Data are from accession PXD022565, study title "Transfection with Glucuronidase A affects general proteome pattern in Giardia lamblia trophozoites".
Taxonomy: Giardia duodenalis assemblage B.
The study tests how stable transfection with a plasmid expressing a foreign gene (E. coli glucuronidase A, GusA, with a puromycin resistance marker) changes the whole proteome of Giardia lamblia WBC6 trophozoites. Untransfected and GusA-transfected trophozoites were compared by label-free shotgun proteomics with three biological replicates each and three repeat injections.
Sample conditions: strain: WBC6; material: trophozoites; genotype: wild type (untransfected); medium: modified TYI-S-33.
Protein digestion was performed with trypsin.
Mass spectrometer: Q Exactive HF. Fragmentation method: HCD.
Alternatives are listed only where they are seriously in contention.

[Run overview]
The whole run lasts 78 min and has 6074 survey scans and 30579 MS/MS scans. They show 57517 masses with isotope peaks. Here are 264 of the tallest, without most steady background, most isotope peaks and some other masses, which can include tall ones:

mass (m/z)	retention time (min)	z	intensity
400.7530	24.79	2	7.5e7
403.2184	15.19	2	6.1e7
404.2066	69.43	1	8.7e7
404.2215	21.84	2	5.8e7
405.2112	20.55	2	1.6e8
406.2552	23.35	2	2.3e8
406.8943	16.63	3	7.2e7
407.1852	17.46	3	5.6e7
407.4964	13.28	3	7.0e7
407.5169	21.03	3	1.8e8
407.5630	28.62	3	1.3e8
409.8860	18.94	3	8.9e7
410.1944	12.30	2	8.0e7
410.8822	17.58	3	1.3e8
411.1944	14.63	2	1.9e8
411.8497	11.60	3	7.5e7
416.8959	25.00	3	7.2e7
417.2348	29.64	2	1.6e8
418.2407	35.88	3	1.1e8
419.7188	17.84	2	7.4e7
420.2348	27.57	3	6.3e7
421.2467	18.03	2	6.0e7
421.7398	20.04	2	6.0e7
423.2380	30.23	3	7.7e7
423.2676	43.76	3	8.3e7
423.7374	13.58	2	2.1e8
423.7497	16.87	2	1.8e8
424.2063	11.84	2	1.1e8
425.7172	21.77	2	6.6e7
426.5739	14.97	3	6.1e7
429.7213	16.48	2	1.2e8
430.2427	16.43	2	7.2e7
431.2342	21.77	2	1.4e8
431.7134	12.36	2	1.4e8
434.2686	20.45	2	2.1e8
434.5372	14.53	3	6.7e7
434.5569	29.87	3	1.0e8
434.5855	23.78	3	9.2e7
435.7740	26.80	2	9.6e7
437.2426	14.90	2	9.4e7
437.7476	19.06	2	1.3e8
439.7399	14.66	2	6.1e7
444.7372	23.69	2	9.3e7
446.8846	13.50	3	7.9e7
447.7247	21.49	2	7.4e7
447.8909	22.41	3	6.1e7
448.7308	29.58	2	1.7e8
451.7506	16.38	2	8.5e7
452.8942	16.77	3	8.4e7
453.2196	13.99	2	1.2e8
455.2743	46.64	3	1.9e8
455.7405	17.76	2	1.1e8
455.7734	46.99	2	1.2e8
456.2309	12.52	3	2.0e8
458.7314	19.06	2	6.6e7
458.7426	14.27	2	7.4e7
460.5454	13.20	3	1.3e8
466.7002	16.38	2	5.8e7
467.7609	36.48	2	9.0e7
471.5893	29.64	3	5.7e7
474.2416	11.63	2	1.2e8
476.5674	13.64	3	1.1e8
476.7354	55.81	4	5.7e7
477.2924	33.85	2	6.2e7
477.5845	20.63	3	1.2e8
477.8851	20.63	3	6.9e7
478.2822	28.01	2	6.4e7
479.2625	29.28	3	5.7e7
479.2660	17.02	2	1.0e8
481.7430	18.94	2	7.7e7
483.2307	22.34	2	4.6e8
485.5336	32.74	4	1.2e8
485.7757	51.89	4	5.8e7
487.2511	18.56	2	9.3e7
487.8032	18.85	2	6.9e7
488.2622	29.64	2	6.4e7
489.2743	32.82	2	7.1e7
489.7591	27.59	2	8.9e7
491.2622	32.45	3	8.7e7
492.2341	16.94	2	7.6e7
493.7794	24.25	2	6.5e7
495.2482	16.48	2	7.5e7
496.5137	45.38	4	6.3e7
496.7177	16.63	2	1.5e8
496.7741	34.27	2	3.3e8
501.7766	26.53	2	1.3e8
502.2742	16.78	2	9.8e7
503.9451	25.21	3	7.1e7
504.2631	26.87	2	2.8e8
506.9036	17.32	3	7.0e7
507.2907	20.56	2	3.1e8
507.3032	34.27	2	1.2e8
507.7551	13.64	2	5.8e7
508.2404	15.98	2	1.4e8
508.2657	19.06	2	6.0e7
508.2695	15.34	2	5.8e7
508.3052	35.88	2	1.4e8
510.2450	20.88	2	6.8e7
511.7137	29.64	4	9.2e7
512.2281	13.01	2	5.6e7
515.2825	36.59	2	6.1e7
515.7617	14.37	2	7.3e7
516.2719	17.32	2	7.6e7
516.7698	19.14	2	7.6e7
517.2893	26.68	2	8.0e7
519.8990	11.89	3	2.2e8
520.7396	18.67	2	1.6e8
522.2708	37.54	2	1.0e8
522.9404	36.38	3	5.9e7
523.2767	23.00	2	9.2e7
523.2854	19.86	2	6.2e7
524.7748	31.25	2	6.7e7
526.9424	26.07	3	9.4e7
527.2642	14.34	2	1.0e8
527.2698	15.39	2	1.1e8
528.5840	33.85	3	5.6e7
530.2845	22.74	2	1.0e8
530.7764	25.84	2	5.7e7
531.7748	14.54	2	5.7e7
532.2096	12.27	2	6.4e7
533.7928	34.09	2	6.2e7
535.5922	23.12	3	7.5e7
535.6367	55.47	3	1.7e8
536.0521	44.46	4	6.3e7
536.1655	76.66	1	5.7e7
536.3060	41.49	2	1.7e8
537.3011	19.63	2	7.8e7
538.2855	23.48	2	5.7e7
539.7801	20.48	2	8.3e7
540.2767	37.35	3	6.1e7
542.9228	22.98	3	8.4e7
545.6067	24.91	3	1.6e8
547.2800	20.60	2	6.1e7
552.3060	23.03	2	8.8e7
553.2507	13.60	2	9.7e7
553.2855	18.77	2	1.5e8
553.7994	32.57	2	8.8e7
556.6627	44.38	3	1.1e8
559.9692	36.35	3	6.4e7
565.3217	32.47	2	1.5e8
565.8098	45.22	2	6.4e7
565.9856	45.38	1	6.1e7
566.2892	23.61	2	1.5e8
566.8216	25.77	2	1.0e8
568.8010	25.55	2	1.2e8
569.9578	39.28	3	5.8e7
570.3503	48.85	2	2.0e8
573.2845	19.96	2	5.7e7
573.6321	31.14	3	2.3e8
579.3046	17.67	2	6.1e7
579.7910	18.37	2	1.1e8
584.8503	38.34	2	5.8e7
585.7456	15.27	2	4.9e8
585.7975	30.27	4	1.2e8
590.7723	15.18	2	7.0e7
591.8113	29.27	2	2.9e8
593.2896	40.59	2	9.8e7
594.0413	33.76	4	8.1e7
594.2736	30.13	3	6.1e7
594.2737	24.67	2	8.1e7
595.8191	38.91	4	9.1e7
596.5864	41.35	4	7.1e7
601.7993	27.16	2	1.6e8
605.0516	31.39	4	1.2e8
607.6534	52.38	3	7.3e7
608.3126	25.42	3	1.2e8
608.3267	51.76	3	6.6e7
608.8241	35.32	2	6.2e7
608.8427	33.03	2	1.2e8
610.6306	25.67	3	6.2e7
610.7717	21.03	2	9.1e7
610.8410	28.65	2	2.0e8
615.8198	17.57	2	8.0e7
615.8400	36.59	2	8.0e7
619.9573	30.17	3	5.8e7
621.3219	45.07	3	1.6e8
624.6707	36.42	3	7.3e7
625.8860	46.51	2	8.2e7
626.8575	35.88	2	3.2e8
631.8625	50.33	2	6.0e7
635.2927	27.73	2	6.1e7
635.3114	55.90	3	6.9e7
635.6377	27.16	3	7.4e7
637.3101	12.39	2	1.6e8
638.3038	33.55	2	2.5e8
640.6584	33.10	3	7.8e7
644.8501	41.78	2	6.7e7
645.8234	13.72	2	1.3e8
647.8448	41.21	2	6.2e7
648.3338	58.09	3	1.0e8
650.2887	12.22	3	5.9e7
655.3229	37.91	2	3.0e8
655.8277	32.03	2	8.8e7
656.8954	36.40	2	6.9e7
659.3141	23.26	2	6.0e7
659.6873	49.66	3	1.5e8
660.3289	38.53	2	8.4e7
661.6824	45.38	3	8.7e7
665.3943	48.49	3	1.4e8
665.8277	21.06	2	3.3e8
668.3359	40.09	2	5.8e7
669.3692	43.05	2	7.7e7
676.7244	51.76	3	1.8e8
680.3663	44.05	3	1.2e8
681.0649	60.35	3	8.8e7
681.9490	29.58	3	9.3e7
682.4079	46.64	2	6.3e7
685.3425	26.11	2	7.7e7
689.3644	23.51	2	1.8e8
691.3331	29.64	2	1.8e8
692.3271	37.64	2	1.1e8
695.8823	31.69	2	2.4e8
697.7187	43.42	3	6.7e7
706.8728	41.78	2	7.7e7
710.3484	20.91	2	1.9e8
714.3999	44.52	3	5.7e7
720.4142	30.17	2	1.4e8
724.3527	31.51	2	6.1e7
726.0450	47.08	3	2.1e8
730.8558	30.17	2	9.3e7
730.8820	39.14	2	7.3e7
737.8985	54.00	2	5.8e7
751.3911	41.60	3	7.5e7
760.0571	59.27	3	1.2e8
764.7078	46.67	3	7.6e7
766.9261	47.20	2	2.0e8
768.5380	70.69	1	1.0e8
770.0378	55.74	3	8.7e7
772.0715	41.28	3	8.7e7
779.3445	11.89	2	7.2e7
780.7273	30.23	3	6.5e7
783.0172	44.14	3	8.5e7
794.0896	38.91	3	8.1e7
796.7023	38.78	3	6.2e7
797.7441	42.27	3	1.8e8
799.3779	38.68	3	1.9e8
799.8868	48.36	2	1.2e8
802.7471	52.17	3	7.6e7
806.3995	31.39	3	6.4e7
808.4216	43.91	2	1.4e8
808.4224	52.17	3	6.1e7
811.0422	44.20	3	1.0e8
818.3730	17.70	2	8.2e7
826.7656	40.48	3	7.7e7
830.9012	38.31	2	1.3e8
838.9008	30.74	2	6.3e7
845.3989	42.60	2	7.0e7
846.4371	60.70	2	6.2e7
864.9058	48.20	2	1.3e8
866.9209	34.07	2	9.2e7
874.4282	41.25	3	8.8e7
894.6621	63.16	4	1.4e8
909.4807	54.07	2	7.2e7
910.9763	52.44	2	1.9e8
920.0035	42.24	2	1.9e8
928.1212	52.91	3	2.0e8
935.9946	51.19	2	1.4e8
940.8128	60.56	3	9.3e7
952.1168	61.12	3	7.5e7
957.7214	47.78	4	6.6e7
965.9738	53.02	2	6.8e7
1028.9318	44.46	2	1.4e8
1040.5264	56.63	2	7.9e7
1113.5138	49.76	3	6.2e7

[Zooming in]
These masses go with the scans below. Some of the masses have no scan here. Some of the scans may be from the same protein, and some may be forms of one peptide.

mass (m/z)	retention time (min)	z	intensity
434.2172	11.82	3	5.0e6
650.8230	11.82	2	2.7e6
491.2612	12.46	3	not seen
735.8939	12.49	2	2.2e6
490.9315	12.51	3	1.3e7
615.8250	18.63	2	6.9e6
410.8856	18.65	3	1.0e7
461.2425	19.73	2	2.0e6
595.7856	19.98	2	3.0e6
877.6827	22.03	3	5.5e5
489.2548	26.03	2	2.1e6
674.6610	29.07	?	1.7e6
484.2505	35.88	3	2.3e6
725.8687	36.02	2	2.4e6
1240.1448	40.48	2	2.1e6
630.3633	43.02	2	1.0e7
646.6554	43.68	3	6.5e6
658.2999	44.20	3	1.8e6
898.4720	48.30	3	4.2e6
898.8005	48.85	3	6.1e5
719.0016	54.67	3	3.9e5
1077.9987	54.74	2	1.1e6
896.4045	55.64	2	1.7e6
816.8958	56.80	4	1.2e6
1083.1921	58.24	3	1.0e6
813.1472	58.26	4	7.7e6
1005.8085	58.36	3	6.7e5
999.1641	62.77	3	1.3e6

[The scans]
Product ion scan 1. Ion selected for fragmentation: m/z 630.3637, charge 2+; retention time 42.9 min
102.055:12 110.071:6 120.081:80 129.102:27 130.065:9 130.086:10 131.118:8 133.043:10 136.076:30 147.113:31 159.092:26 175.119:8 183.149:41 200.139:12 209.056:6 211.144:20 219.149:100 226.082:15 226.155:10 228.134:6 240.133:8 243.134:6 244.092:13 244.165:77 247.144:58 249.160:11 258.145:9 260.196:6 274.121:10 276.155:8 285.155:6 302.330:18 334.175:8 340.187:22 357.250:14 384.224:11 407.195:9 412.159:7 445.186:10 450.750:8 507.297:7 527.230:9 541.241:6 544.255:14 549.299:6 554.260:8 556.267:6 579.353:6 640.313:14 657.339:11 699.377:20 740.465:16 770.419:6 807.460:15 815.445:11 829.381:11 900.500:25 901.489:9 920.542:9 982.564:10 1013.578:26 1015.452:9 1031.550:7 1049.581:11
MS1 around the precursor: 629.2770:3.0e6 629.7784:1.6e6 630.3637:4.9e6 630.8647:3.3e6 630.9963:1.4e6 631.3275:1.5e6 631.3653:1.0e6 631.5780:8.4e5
Best match: FVIC(cam)NGLVIPK - 0.99
Fragment annotation:
a2	219.149
Imm-F	120.081
y2	244.165
b2	247.144
int(IP-CO)	183.149
y1	147.113
y1-H2O	129.102
y9	1013.578
y8	900.500
int(IP)	211.144
y7	740.465
y3	357.250
int(NGLV)	384.224
y2-H2O	226.155
int(IC(cam)NG)	445.186
y1-NH3	130.086
int(IC(cam))	274.121
Imm-C(cam)	133.043
y8^2	450.750
y9^2	507.297
int(NGL)	285.155

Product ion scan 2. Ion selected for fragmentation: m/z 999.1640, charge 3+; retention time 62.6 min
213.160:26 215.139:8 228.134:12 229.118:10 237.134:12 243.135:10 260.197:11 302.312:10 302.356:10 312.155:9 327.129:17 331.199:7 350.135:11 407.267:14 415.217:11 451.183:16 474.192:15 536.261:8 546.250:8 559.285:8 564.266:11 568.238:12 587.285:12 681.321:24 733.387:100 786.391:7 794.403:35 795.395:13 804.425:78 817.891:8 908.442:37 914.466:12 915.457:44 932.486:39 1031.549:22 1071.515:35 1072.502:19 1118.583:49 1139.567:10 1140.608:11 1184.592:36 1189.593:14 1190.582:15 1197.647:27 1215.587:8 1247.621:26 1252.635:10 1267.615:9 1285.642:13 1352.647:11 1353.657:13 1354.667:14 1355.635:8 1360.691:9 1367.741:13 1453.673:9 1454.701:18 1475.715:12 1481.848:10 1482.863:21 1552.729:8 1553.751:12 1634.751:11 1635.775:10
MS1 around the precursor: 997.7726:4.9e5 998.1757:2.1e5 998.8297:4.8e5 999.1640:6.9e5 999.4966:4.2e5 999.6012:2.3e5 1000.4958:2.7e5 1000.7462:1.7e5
Best match: VHDTDLINYLTSFDLESVQAPNDFIK picked at isotope +1 - 0.99
Fragment annotation:
y6	733.387
y7	804.425
y10	1118.583
y8-NH3	915.457
y8	932.486
b8	908.442
b10	1184.592
b9	1071.515
b7	794.403
y11	1247.621
b6	681.321
y9	1031.549
int(PND)	327.129
int(TSFD)	451.183
y3	407.267
b12-H2O	1354.667
b11	1285.642
b5	568.238
b2	237.134
int(IN)	228.134
y13	1475.715
int(PNDFI)	587.285
y8-H2O	914.466
int(SFD)	350.135
b14	1634.751
y2	260.197
int(DL)	229.118
int(LE)	243.135
b11-H2O	1267.615
y12	1360.691
int(LT)	215.139
b9^2	536.261
b12-NH3	1355.635
b14^2	817.891

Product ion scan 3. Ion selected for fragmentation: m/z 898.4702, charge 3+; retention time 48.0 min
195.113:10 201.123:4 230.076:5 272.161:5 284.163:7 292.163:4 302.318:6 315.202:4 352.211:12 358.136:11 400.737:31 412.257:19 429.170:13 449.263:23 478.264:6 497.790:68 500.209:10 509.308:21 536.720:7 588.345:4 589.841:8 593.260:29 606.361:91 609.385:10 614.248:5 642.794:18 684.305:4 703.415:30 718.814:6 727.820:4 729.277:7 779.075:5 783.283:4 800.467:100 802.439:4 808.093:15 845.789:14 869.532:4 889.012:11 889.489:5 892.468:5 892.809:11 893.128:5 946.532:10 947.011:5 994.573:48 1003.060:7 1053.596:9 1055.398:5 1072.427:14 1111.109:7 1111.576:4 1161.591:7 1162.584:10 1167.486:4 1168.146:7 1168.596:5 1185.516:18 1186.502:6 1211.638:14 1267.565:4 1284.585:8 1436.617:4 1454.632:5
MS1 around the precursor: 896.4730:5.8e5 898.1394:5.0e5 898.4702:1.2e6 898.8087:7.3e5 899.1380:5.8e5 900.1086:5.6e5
Best match: NDQAANDAGSQLVTSLIPPPPPPPPAK picked at isotope +1 - 0.99
Fragment annotation:
y8	800.467
y6	606.361
y10^2	497.790
y10	994.573
y8^2	400.737
y7	703.415
y9^2	449.263
y5	509.308
y4	412.257
b12	1185.516
b11	1072.427
b4	429.170
y7^2	352.211
b3	358.136
precursor-NH3^3 M+1	892.809
b5	500.209
int(PP)	195.113
b13	1284.585
y24^2	1168.146
b7	729.277
b6	614.248
b2	230.076
b11-NH3	1055.398
precursor-NH3^3	892.468
y2-NH3	201.123
b8-NH3	783.283
y3	315.202
int(PPP)	292.163
b13-NH3	1267.565

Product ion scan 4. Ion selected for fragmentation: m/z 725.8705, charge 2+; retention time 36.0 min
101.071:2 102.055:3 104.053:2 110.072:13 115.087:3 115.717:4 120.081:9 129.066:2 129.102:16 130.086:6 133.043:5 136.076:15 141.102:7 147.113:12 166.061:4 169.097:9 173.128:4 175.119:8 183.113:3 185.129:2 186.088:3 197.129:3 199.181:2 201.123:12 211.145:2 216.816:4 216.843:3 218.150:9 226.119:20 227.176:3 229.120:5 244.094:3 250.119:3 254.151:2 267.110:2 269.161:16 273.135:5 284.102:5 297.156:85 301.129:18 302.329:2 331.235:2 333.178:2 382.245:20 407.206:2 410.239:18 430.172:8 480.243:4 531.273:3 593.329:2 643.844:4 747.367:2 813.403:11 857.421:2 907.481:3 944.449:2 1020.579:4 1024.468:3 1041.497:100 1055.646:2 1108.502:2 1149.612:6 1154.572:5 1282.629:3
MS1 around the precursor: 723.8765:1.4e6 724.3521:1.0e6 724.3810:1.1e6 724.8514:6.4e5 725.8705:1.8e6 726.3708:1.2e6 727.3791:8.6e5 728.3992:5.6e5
Best match: YHELSQVIFDAK picked at isotope +1 - 0.99
Fragment annotation:
b2	301.129
y1-H2O	129.102
Imm-Y	136.076
Imm-H	110.072
y2-NH3	201.123
y1	147.113
y2	218.150
Imm-F	120.081
b3	430.172
y1-NH3	130.086
y10	1149.612
a2	273.135
y11^2	643.844
y4	480.243
y9	1020.579
Imm-E	102.055
y8	907.481
y3	333.178
b7	857.421
y5	593.329
Imm-Q	101.071
Further peaks fit a co-eluting peptide: PAGAIPMPANPMQR, charge 2, m/z 725.87; its peaks: b2 169.097, y1 175.119, b3 226.119, b4 297.156, b5 410.239, y4 531.273, y7 813.403, y8 944.449, y9 1041.497

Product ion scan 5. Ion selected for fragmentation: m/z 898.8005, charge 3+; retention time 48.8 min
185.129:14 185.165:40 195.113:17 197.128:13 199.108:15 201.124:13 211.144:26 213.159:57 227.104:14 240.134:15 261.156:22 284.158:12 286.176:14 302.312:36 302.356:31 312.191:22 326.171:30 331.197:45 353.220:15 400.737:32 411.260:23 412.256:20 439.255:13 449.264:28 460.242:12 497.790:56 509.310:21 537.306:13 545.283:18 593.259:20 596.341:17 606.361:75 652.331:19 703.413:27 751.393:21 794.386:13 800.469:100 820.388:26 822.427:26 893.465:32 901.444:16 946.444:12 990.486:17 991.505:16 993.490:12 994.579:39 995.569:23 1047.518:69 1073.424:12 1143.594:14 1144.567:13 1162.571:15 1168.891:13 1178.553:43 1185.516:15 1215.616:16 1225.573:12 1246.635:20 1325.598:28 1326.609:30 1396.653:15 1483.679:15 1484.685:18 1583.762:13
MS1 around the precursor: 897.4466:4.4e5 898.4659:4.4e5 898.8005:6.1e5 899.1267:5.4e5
Best match: NDQAANDAGSQLVTSLIPPPPPPPPAK picked at isotope +2 - 0.45; N(deam)DQAANDAGSQLVTSLIPPPPPPPPAK picked at isotope +1 - 0.20; NDQAAN(deam)DAGSQLVTSLIPPPPPPPPAK picked at isotope +1 - 0.15
Deamidation and a 13C precursor both add about 1 Da.
Fragment annotation under the best match:
y8	800.469
y6	606.361
y10^2	497.790
y10	994.579
y8^2	400.737
y9^2	449.264
y7	703.413
int(SLIP)	411.260
y5	509.310
y4	412.256
b12	1185.516
y2-NH3	201.124

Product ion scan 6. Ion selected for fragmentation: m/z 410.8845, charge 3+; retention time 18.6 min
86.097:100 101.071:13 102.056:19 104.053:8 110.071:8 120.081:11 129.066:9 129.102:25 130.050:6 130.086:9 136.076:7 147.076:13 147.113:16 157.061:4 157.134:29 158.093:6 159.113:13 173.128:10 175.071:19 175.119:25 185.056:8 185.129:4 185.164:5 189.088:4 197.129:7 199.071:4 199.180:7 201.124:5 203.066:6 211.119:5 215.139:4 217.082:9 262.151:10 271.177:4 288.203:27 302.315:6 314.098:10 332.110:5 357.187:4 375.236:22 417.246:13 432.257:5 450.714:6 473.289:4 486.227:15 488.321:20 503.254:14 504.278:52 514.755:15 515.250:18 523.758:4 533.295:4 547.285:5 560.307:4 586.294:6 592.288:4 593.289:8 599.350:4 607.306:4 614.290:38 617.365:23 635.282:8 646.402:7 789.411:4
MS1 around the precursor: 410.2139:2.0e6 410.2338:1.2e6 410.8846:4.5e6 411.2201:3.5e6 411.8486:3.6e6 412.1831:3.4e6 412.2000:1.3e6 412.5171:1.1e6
Best match: AREEQISELR - 0.99
Fragment annotation:
Imm-L/I	86.097
y4	504.278
b5	614.290
y2	288.203
y1	175.119
y5	617.365
Imm-E	102.056
b4	486.227
y3	417.246
Imm-Q	101.071
int(IS-CO)	173.128
int(SE)	217.082
a5	586.294
y1-NH3	158.093
b2-NH3	211.119
int(IS)	201.124
y5-H2O	599.350
int(SE-CO)	189.088
y2-NH3	271.177
b3	357.187
int(SE-H2O)	199.071

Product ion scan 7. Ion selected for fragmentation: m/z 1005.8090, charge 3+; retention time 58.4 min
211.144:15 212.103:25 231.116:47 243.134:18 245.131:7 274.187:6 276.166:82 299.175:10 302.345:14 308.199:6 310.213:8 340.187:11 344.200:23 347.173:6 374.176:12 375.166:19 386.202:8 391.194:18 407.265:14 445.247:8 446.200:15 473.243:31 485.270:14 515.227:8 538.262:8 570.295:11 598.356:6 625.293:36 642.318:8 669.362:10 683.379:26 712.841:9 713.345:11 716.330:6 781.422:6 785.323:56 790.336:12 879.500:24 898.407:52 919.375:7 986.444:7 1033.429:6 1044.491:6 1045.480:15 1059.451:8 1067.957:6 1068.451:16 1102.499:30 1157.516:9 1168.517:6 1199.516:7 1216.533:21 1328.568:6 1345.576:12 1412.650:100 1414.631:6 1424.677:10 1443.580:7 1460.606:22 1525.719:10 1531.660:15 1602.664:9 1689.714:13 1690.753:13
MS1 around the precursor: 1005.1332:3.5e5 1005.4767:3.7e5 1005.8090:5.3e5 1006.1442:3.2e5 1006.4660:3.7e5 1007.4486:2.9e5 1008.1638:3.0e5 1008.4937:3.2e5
Best match: VMLEPIPVPNYASAADENGFLC(cam)SFDTR picked at isotope +2 - 0.95; VMLEPIPVPN(deam)YASAADENGFLC(cam)SFDTR picked at isotope +1 - 0.05
Deamidation and a 13C precursor both add about 1 Da.
Fragment annotation under the best match:
y2	276.166
y6	785.323
y7	898.407
b2	231.116
y5	625.293
b4	473.243
y9	1102.499
b6	683.379
int(PN)	212.103
b8	879.500
b3	344.200
y12	1460.606
y10	1216.533
int(PNY)	375.166
y3	391.194
int(LE)	243.134
y19^2 M+1	1068.451
y8	1045.480
int(PNYA)	446.200
y13	1531.660
int(PI)	211.144
int(PIPV)	407.265
y15	1689.714
y11	1345.576
int(MLE)	374.176
b5	570.295
int(LEP)	340.187
y21-NH3^2	1157.516
y19-NH3^2	1059.451
int(IPV)	310.213
a4	445.247
y4	538.262
y10-NH3	1199.516
y12-NH3	1443.580
int(ML)	245.131
y11-NH3	1328.568
y19^2	1067.957
int(PIP)	308.199

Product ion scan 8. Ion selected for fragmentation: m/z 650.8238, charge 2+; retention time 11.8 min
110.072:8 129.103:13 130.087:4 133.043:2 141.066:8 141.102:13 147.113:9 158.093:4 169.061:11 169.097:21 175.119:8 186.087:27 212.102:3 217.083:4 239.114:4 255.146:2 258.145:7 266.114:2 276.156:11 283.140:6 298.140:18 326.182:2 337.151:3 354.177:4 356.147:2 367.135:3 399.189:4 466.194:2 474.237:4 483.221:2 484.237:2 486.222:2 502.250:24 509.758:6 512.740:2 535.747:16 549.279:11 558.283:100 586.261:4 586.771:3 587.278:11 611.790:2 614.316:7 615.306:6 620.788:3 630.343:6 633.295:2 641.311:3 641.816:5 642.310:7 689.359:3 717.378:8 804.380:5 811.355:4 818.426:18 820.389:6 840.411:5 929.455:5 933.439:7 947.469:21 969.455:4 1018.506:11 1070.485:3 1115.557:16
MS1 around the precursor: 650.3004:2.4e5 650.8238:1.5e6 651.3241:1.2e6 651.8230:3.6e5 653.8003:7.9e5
Best match: ANPAETSKPEEK - 0.99
Fragment annotation:
y10^2	558.283
b2	186.087
y4	502.250
int(PA)	169.097
y8	947.469
y7	818.426
int(PAE)	298.140
y10	1115.557
int(PA-CO)	141.102
y1-H2O	129.103
y10-H2O^2	549.279
b2-NH3	169.061
y2	276.156
y9	1018.506
y1	147.113
y6	717.378
int(PAETSK)	614.316
y2-H2O	258.145
precursor-NH3^2	642.310
b3	283.140
y11^2	615.306
y9^2	509.758
y5	630.343
precursor-H2O^2	641.816
y8-H2O	929.455
int(PAET)	399.189
b4	354.177
y1-NH3	130.087
a2	158.093
y8^2	474.237
b4-NH3	337.151
int(NP)	212.102
b5	483.221
a4	326.182
b3-NH3	266.114
b5-NH3	466.194
a3	255.146
y4-H2O	484.237
int(PAETS)	486.222
int(PEE)	356.147

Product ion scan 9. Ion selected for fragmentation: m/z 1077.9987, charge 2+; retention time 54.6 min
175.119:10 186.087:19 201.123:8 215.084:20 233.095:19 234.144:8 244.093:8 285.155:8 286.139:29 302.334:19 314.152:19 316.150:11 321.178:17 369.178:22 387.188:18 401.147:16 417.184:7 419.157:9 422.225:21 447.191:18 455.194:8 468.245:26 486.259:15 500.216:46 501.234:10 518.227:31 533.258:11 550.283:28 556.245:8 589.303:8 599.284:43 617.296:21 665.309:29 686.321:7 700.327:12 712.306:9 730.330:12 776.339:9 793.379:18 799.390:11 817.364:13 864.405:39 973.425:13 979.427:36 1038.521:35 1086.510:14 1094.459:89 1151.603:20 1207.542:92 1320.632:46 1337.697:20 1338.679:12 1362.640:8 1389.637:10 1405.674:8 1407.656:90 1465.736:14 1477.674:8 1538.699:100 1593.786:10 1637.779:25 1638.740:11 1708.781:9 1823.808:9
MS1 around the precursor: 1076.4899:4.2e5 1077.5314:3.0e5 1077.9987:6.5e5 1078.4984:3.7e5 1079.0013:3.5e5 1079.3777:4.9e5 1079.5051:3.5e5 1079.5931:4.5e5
Best match: MTVDAVMSLIDDAQDQTSSK - 0.99
Fragment annotation:
y14	1538.699
y11	1207.542
y13	1407.656
y10	1094.459
y12	1320.632
b5-H2O	500.216
b6-H2O	599.284
y8	864.405
y9	979.427
b5	518.227
int(VDA)	286.139
y6	665.309
y5	550.283
y15	1637.779
y4	422.225
b6	617.296
b2-H2O	215.084
b2	233.095
b3-H2O	314.152
int(TVDA)	387.188
b4	447.191
y3	321.178
b8-H2O	817.364
b7-H2O	730.330
int(TVD)	316.150
y5-NH3	533.258
y13-H2O	1389.637
y7-NH3	776.339
int(TV)	201.123
a6	589.303
int(QD)	244.093
y2	234.144

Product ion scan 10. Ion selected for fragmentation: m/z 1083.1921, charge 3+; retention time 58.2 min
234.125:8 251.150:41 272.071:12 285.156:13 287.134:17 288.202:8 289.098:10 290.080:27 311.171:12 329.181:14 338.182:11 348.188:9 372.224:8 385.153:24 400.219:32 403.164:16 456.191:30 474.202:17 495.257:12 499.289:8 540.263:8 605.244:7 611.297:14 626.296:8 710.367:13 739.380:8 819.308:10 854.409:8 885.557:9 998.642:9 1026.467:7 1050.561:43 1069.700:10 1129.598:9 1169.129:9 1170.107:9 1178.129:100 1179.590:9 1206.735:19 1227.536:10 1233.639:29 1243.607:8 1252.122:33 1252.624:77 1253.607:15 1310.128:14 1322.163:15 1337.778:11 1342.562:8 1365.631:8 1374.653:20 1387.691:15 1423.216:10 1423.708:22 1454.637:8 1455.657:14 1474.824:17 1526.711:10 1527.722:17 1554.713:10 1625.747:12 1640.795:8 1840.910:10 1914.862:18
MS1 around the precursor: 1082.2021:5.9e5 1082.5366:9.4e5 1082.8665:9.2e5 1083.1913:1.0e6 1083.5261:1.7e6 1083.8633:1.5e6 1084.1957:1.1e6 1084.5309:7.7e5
Best match: EC(cam)IAMC(cam)QPGTPWENVHMHALSVILQGLR - 0.90
Fragment annotation:
y21^2	1178.129
y18^2	1050.561
b4-H2O	456.191
y22-NH3^2	1233.639
b2	290.080
b3-H2O	385.153
y25^2 M+1	1423.708
y11	1206.735
b4	474.202
y13	1474.824
b3	403.164
y23^2	1322.163
y24^2	1387.691
b2-H2O	272.071
y12	1337.778
int(C(cam)Q)	289.098
y25^2	1423.216
y9	998.642
y8	885.557
y20^2	1129.598
y21-H2O^2	1169.129
y2	288.202
b5	605.244
Further peaks fit a co-eluting peptide: LTNAVEDPGYMTLSLISENKVDDLMFNSK, charge 3, m/z 1082.20; its peaks: b3 329.181, y3 348.188, b4 400.219, y4 495.257, b5 499.289, y5 626.296, y6 739.380, y7 854.409, y13 1526.711

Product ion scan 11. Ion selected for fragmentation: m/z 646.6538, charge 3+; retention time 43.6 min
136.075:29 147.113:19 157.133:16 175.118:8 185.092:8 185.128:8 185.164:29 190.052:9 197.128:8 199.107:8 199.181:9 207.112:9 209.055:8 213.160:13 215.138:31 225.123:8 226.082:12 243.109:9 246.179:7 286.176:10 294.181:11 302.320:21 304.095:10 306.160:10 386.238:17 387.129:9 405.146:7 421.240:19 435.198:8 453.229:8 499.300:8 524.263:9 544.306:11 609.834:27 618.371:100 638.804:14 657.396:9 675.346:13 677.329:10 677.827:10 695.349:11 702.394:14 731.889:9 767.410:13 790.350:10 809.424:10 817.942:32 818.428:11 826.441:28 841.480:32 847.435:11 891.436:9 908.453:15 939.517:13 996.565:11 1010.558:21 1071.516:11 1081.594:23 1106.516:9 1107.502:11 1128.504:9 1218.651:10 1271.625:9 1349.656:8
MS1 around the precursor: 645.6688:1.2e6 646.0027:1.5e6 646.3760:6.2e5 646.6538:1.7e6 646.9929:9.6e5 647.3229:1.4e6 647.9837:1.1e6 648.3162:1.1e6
Best match: DGMTALMHAAIGSHADIVK - 0.90
Fragment annotation:
y16^2	817.942
y8	826.441
y12^2	609.834
y11	1081.594
y10	1010.558
y1	147.113
y15^2	767.410
y13^2	675.346
y9	939.517
b16^2	790.350
b3	304.095
y12	1218.651
y8-NH3	809.424
int(TAL)	286.176
b4-H2O	387.129
y14^2	731.889
int(ALMH)	453.229
y2	246.179
b4	405.146

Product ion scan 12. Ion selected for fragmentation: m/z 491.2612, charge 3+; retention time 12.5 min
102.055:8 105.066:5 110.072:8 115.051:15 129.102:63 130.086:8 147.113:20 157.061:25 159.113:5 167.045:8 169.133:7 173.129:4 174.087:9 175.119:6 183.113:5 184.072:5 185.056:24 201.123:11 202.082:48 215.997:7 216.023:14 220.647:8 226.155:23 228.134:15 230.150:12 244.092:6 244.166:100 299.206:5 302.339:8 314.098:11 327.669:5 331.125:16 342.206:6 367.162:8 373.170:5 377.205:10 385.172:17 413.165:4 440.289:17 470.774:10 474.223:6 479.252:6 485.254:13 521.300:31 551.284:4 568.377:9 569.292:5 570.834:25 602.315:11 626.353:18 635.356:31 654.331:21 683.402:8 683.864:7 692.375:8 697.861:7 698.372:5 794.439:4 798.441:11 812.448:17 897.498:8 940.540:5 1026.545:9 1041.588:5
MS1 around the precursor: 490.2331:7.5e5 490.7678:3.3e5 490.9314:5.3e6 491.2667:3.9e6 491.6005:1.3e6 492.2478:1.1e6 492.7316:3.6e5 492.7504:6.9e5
Best match: SNEVTKEDKPVPK picked at isotope +1 - 0.90
Fragment annotation:
y2	244.166
y1-H2O	129.102
b2	202.082
y11^2	635.356
y9^2	521.300
y10^2	570.834
b2-NH3	185.056
y2-H2O	226.155
b12-NH3^2	654.331
y1	147.113
y11-H2O^2	626.353
y4	440.289
y7	812.448
b3	331.125
precursor-NH3^3	485.254
int(TK)	230.150
int(VT)	201.123
b3-NH3	314.098
y8^2	470.774
a2	174.087
y5	568.377
y1-NH3	130.086
y4^2	220.647
y6	683.402
Imm-E	102.055
y12^2	692.375
y12-NH3^2	683.864
int(NE)	244.092
y6^2	342.206
int(TKED)	474.223
b2-H2O	184.072
y9	1041.588
y8	940.540
int(VT-H2O)	183.113
int(KED)	373.170
int(VT-CO)	173.129
b4-NH3	413.165
y7-H2O	794.439

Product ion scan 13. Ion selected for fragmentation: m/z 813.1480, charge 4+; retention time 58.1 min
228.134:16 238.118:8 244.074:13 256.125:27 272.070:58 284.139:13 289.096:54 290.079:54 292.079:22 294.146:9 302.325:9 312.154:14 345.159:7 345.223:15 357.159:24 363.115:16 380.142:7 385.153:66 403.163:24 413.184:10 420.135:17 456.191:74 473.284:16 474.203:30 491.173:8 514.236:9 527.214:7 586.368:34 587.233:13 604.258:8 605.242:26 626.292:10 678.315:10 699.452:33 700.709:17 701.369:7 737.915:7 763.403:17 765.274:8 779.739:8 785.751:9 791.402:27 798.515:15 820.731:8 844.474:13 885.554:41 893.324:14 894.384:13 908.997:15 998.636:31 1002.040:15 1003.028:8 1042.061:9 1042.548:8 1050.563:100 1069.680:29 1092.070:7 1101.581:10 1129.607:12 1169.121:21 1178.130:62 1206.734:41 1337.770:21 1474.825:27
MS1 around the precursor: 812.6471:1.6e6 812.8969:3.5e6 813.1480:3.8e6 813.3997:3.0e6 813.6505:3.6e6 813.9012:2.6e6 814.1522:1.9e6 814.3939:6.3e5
Best match: EC(cam)IAMC(cam)QPGTPWENVHMHALSVILQGLR picked at isotope +2 - 0.99
Fragment annotation:
y18^2	1050.563
b4-H2O	456.191
b3-H2O	385.153
y21^2	1178.130
b2-H2O	272.070
int(C(cam)Q)	289.096
b2	290.079
y8	885.554
y11	1206.734
y5	586.368
y6	699.452
y9	998.636
b4	474.203
y10	1069.680
y13	1474.825
b5	605.242
b3	403.163
int(MC(cam))	292.079
y21-H2O^2	1169.121
y12	1337.770
int(MC(cam)Q)	420.135
y18^3	700.709
int(AMC(cam))	363.115
y4	473.284
y17^2	1002.040
y7	798.515
y16^2	908.997
y3	345.223
b7	893.324
int(PW)	284.139
b5-H2O	587.233
y15^2	844.474
y20^2	1129.607
int(PWE)	413.184
int(PWENV)	626.292
y21^3	785.751
y18-NH3^2	1042.061
int(AMC(cam)Q)	491.173
b6	765.274
y19-H2O^2	1092.070
y13^2	737.915
int(C(cam)IA)	345.159

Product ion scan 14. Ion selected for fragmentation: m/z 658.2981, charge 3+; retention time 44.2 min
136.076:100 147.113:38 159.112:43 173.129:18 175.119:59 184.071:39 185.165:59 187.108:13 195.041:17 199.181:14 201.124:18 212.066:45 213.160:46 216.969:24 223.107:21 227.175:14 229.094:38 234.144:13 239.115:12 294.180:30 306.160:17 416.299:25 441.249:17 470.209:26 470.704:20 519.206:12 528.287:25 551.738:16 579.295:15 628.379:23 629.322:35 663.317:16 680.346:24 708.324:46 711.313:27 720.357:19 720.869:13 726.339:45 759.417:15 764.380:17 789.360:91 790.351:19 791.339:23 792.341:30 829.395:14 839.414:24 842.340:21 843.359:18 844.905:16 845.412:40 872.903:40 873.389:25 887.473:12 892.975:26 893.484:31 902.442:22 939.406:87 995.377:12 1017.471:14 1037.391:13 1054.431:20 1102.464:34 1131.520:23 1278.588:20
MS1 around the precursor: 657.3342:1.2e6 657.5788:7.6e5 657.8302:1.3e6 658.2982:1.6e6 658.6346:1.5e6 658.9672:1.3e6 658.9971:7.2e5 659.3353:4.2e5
Best match: NNSLEHFNDLC(cam)TSFFK - 0.99
Fragment annotation:
y6	789.360
b8-NH3	939.406
y11^2	708.324
b2-NH3	212.066
y14^2	872.903
y1	147.113
b2	229.094
y5	629.322
y2	294.180
b8-NH3^2	470.209
y4	528.287
y9	1131.520
y7	902.442
b9-NH3	1054.431
y10	1278.588
y3	441.249
y5-H2O^2	306.160
y13^2	829.395
y8	1017.471

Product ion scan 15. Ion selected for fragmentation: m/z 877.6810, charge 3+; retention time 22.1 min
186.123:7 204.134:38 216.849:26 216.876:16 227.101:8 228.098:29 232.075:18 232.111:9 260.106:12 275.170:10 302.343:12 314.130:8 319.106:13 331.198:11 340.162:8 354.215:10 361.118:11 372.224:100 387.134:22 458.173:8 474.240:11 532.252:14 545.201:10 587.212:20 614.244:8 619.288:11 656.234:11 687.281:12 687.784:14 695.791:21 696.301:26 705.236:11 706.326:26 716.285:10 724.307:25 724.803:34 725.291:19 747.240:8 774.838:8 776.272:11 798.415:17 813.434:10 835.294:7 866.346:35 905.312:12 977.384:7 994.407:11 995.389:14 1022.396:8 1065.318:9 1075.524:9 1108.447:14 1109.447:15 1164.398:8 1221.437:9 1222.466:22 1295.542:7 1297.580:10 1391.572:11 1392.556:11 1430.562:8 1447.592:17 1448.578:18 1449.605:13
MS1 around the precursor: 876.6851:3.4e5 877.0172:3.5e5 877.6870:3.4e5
Best match: AC(cam)SSEC(cam)AEC(cam)VGPTNNQC(cam)SSC(cam)PAGK - 0.90
Fragment annotation:
y4	372.224
y2	204.134
y8	866.346
b2	232.075
y10 M+1	1109.447
y5	532.252
y10	1108.447
b3	319.106
y6	619.288
int(EC(cam)A)	361.118
y9	994.407
y4-H2O	354.215
y3	275.170
y2-H2O	186.123
y9-NH3	977.384

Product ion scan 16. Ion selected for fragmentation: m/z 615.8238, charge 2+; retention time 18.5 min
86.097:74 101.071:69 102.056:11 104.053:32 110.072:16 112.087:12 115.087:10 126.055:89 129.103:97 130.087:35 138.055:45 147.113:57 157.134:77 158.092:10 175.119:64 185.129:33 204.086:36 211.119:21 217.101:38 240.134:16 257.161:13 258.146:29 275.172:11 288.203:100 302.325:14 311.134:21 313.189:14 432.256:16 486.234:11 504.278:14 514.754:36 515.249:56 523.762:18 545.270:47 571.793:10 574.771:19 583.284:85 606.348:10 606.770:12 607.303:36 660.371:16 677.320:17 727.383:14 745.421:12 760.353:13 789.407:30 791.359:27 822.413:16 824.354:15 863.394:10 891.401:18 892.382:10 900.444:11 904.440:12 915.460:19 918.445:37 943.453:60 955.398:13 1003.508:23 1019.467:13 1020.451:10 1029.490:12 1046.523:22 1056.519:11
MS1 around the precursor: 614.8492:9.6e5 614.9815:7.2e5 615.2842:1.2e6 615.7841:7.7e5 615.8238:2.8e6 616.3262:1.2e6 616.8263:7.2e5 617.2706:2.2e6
Same neutral mass as scan 6, in a different charge state and at about the same time. The peaks in common include that scan's b4, y1, y2 and y4.
Best match: AREEQISELR - 0.85
Fragment annotation:
y2	288.203
Imm-L/I	86.097
Imm-Q	101.071
y1	175.119
b8	943.453
y8	1003.508
b2-NH3	211.119
a8	915.460
y4	504.278
b6	727.383
Imm-R-NH3	112.087
y6	745.421
b4	486.234
Imm-E	102.056
y1-NH3	158.092
y9-NH3^2	571.793
Further peaks fit a co-eluting peptide: AIQEEIDREK, charge 2, m/z 615.82; its peaks: y1 147.113, b2 185.129, b3 313.189, y3 432.256, y5 660.371, y6 789.407

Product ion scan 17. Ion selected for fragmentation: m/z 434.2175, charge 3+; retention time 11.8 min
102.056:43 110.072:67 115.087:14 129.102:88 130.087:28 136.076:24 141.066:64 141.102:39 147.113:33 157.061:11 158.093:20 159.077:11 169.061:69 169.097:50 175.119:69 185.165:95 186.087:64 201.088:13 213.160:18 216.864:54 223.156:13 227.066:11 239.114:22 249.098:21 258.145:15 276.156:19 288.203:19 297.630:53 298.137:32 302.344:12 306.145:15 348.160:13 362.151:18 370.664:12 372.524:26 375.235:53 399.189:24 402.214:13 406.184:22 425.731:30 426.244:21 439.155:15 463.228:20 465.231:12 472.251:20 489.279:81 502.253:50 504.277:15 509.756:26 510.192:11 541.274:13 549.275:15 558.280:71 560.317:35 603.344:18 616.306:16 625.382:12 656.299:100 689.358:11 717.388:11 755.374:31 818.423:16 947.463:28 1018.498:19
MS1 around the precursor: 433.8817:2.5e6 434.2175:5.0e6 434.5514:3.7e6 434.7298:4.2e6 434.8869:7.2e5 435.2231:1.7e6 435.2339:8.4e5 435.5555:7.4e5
Same neutral mass as scan 8, at another charge and at about the same time. Shared peaks include scan 8's y2, y4, y6, y7, y8, y9, y9^2 and y10^2.
Best match: ANPAETSKPEEK - 0.99
Fragment annotation:
y1-H2O	129.102
y10^2	558.280
b2-NH3	169.061
b2	186.087
y4	502.253
Imm-E	102.056
y1	147.113
int(PAE)	298.137
y1-NH3	130.087
y8	947.463
y10^3	372.524
y9^2	509.756
int(PAET)	399.189
a2	158.093
y2	276.156
y9	1018.498
y7	818.423
y2-H2O	258.145
y10-H2O^2	549.275
y8-H2O^2	465.231
y6	717.388

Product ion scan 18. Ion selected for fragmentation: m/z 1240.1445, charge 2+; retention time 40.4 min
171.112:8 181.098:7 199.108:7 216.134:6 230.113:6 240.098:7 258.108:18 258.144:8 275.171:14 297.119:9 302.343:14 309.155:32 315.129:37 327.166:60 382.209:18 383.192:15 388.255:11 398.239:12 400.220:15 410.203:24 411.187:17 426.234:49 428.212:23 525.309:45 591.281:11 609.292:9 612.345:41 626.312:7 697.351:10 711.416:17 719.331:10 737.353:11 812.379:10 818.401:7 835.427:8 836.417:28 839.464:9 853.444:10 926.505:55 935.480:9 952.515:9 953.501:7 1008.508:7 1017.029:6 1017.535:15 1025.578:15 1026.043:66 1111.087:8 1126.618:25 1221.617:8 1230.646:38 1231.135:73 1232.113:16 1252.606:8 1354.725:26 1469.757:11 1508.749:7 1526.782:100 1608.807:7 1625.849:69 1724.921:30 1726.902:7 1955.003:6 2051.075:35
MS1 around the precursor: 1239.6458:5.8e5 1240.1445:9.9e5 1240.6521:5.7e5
Best match: unassigned

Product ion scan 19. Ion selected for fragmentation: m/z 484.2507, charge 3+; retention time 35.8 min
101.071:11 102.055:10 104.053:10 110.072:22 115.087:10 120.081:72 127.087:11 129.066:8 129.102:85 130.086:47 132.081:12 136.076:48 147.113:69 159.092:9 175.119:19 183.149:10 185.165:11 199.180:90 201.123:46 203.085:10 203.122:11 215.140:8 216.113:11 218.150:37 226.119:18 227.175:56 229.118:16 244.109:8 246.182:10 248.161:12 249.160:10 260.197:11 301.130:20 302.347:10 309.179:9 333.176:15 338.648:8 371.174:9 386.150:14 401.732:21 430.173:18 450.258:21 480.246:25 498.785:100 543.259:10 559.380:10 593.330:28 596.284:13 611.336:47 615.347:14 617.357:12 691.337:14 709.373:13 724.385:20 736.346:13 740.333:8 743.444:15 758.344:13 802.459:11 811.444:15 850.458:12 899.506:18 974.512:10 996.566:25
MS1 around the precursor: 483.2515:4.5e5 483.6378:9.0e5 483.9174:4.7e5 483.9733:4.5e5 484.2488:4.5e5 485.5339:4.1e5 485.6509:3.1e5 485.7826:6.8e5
Best match: YHELSQVIFDAK picked at isotope +1 - 0.99
Fragment annotation:
y1-H2O	129.102
Imm-F	120.081
y1	147.113
Imm-Y	136.076
y1-NH3	130.086
y2-NH3	201.123
y2	218.150
y5	593.330
y4	480.246
Imm-H	110.072
b2	301.130
b3	430.173
y3	333.176
b6	758.344
Imm-Q	101.071
Imm-E	102.055
b4	543.259
b6-H2O	740.333

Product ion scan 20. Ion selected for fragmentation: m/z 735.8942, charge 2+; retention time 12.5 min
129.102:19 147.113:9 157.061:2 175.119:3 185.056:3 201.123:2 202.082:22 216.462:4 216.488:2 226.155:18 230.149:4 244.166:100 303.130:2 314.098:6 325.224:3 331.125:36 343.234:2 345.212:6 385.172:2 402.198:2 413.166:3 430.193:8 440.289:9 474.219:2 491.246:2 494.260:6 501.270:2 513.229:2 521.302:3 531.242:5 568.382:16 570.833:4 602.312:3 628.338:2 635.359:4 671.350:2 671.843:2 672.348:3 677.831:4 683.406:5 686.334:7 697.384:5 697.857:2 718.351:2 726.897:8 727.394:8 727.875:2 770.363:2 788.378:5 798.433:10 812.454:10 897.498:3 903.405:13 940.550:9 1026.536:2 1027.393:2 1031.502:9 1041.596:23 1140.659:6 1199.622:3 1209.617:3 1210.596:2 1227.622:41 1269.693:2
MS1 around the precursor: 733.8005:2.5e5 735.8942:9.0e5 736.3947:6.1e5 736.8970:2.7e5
Best match: SNEVTKEDKPVPK - 0.99
Fragment annotation:
y2	244.166
b11	1227.622
b3	331.125
y9	1041.596
b2	202.082
y1-H2O	129.102
y2-H2O	226.155
y5	568.382
b8	903.405
y7	812.454
y4	440.289
y1	147.113
y8	940.550
b9	1031.502
b4	430.193
y10	1140.659
b3-NH3	314.098
y6	683.406
b7	788.378
b5	531.242
y11^2	635.359
int(TK)	230.149
y10^2	570.833
a11	1199.622
y3-H2O	325.224
b4-NH3	413.166
y9^2	521.302
b2-NH3	185.056
b11-H2O	1209.617
b11-NH3	1210.596
b5-H2O	513.229
b7-H2O	770.363
int(VT)	201.123
a4	402.198
int(KEDK)	501.270
y3	343.234
a3	303.130
int(TKED)	474.219

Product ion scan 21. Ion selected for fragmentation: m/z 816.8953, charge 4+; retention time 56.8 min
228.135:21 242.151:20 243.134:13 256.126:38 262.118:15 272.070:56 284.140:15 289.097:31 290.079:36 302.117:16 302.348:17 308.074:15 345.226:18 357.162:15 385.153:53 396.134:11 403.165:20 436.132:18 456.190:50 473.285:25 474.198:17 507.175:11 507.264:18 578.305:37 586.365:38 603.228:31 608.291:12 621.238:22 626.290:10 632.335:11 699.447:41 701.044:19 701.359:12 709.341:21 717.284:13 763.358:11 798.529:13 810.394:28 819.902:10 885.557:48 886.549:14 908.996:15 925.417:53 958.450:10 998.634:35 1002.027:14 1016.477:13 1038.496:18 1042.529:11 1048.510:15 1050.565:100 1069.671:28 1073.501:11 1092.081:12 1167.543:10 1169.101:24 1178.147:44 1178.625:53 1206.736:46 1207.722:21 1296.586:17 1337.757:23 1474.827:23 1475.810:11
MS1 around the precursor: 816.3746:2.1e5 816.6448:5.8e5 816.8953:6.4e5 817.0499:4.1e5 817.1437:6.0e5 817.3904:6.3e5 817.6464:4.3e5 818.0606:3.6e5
Best match: EC(cam)IAM(ox)C(cam)QPGTPWENVHMHALSVILQGLR picked at isotope +1 - 0.98
Fragment annotation:
y18^2	1050.565
b2-H2O	272.070
b3-H2O	385.153
b4-H2O	456.190
y8	885.557
y11	1206.736
y6	699.447
y5	586.365
b2	290.079
y9	998.634
int(C(cam)Q)	289.097
b5-H2O	603.228
y10	1069.671
y4	473.285
y21-H2O^2	1169.101
y13	1474.827
y12	1337.757
b5	621.238
int(LQ)	242.151
b3	403.165
int(M(ox)C(cam)Q)	436.132
y3	345.226
b4	474.198
int(M(ox)C(cam))	308.074
int(PW)	284.140
y16^2	908.996
y17^2	1002.027
y7	798.529
y19-H2O^2	1092.081
int(PWENV)	626.290

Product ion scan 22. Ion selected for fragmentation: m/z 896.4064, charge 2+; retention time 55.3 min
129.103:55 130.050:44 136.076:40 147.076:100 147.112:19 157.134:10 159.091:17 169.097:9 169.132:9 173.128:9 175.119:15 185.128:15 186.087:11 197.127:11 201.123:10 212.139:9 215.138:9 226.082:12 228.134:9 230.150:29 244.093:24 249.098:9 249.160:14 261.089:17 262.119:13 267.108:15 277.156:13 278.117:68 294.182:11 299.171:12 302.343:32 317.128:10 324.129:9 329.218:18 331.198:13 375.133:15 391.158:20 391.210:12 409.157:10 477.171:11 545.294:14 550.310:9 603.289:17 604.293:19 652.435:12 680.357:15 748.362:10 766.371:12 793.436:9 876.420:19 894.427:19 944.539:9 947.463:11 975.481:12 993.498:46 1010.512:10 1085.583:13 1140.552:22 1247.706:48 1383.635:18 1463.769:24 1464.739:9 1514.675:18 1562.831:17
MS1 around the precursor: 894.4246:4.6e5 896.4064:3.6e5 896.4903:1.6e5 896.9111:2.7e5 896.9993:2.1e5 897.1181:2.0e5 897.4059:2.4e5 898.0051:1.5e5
Best match: EHGITLDQVFNEMMQ - 0.99
Fragment annotation:
y1	147.076
y2	278.117
b9	993.498
y1-NH3	130.050
b10	1140.552
int(FNE)	391.158
b8-H2O	876.420
b8	894.427
b12	1383.635
b13	1514.675
y2-NH3	261.089
int(NEM)	375.133
b2	267.108
b9-H2O	975.481
b7	766.371
b7-H2O	748.362
y3	409.157
b3	324.129
b2-H2O	249.098

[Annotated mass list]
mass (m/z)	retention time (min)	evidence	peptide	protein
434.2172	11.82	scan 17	ANPAETSKPEEK	-
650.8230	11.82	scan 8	ANPAETSKPEEK	-
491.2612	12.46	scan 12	SNEVTKEDKPVPK picked at isotope +1	-
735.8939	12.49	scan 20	SNEVTKEDKPVPK	-
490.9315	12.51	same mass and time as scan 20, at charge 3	SNEVTKEDKPVPK	-
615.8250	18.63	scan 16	AREEQISELR	-
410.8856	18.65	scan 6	AREEQISELR	-
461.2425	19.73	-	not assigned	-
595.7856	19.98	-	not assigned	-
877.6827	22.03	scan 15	AC(cam)SSEC(cam)AEC(cam)VGPTNNQC(cam)SSC(cam)PAGK	-
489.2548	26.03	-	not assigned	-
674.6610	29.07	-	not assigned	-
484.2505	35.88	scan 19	YHELSQVIFDAK picked at isotope +1	-
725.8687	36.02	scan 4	YHELSQVIFDAK picked at isotope +1	-
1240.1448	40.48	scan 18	not assigned	-
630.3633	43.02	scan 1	FVIC(cam)NGLVIPK	Uncharacterized protein (A0A132NUG6)
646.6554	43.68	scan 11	DGMTALMHAAIGSHADIVK	-
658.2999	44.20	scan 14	NNSLEHFNDLC(cam)TSFFK	-
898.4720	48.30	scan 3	NDQAANDAGSQLVTSLIPPPPPPPPAK picked at isotope +1	-
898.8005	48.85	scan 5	NDQAANDAGSQLVTSLIPPPPPPPPAK picked at isotope +2 (uncertain)	-
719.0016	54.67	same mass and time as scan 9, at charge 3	MTVDAVMSLIDDAQDQTSSK	-
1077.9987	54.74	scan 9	MTVDAVMSLIDDAQDQTSSK	-
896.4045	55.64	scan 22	EHGITLDQVFNEMMQ	Uncharacterized protein (A0A132NUG6)
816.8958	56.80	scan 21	EC(cam)IAM(ox)C(cam)QPGTPWENVHMHALSVILQGLR picked at isotope +1	-
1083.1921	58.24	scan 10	EC(cam)IAMC(cam)QPGTPWENVHMHALSVILQGLR	-
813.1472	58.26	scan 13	EC(cam)IAMC(cam)QPGTPWENVHMHALSVILQGLR picked at isotope +2	-
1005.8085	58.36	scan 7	VMLEPIPVPNYASAADENGFLC(cam)SFDTR picked at isotope +2	-
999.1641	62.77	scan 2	VHDTDLINYLTSFDLESVQAPNDFIK picked at isotope +1	-

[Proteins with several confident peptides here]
- Scans 1 and 22: 2 peptides of Uncharacterized protein (QR46_2301, A0A132NUG6). These scans cover residues 84-94 and 111-125 of its 125 residues.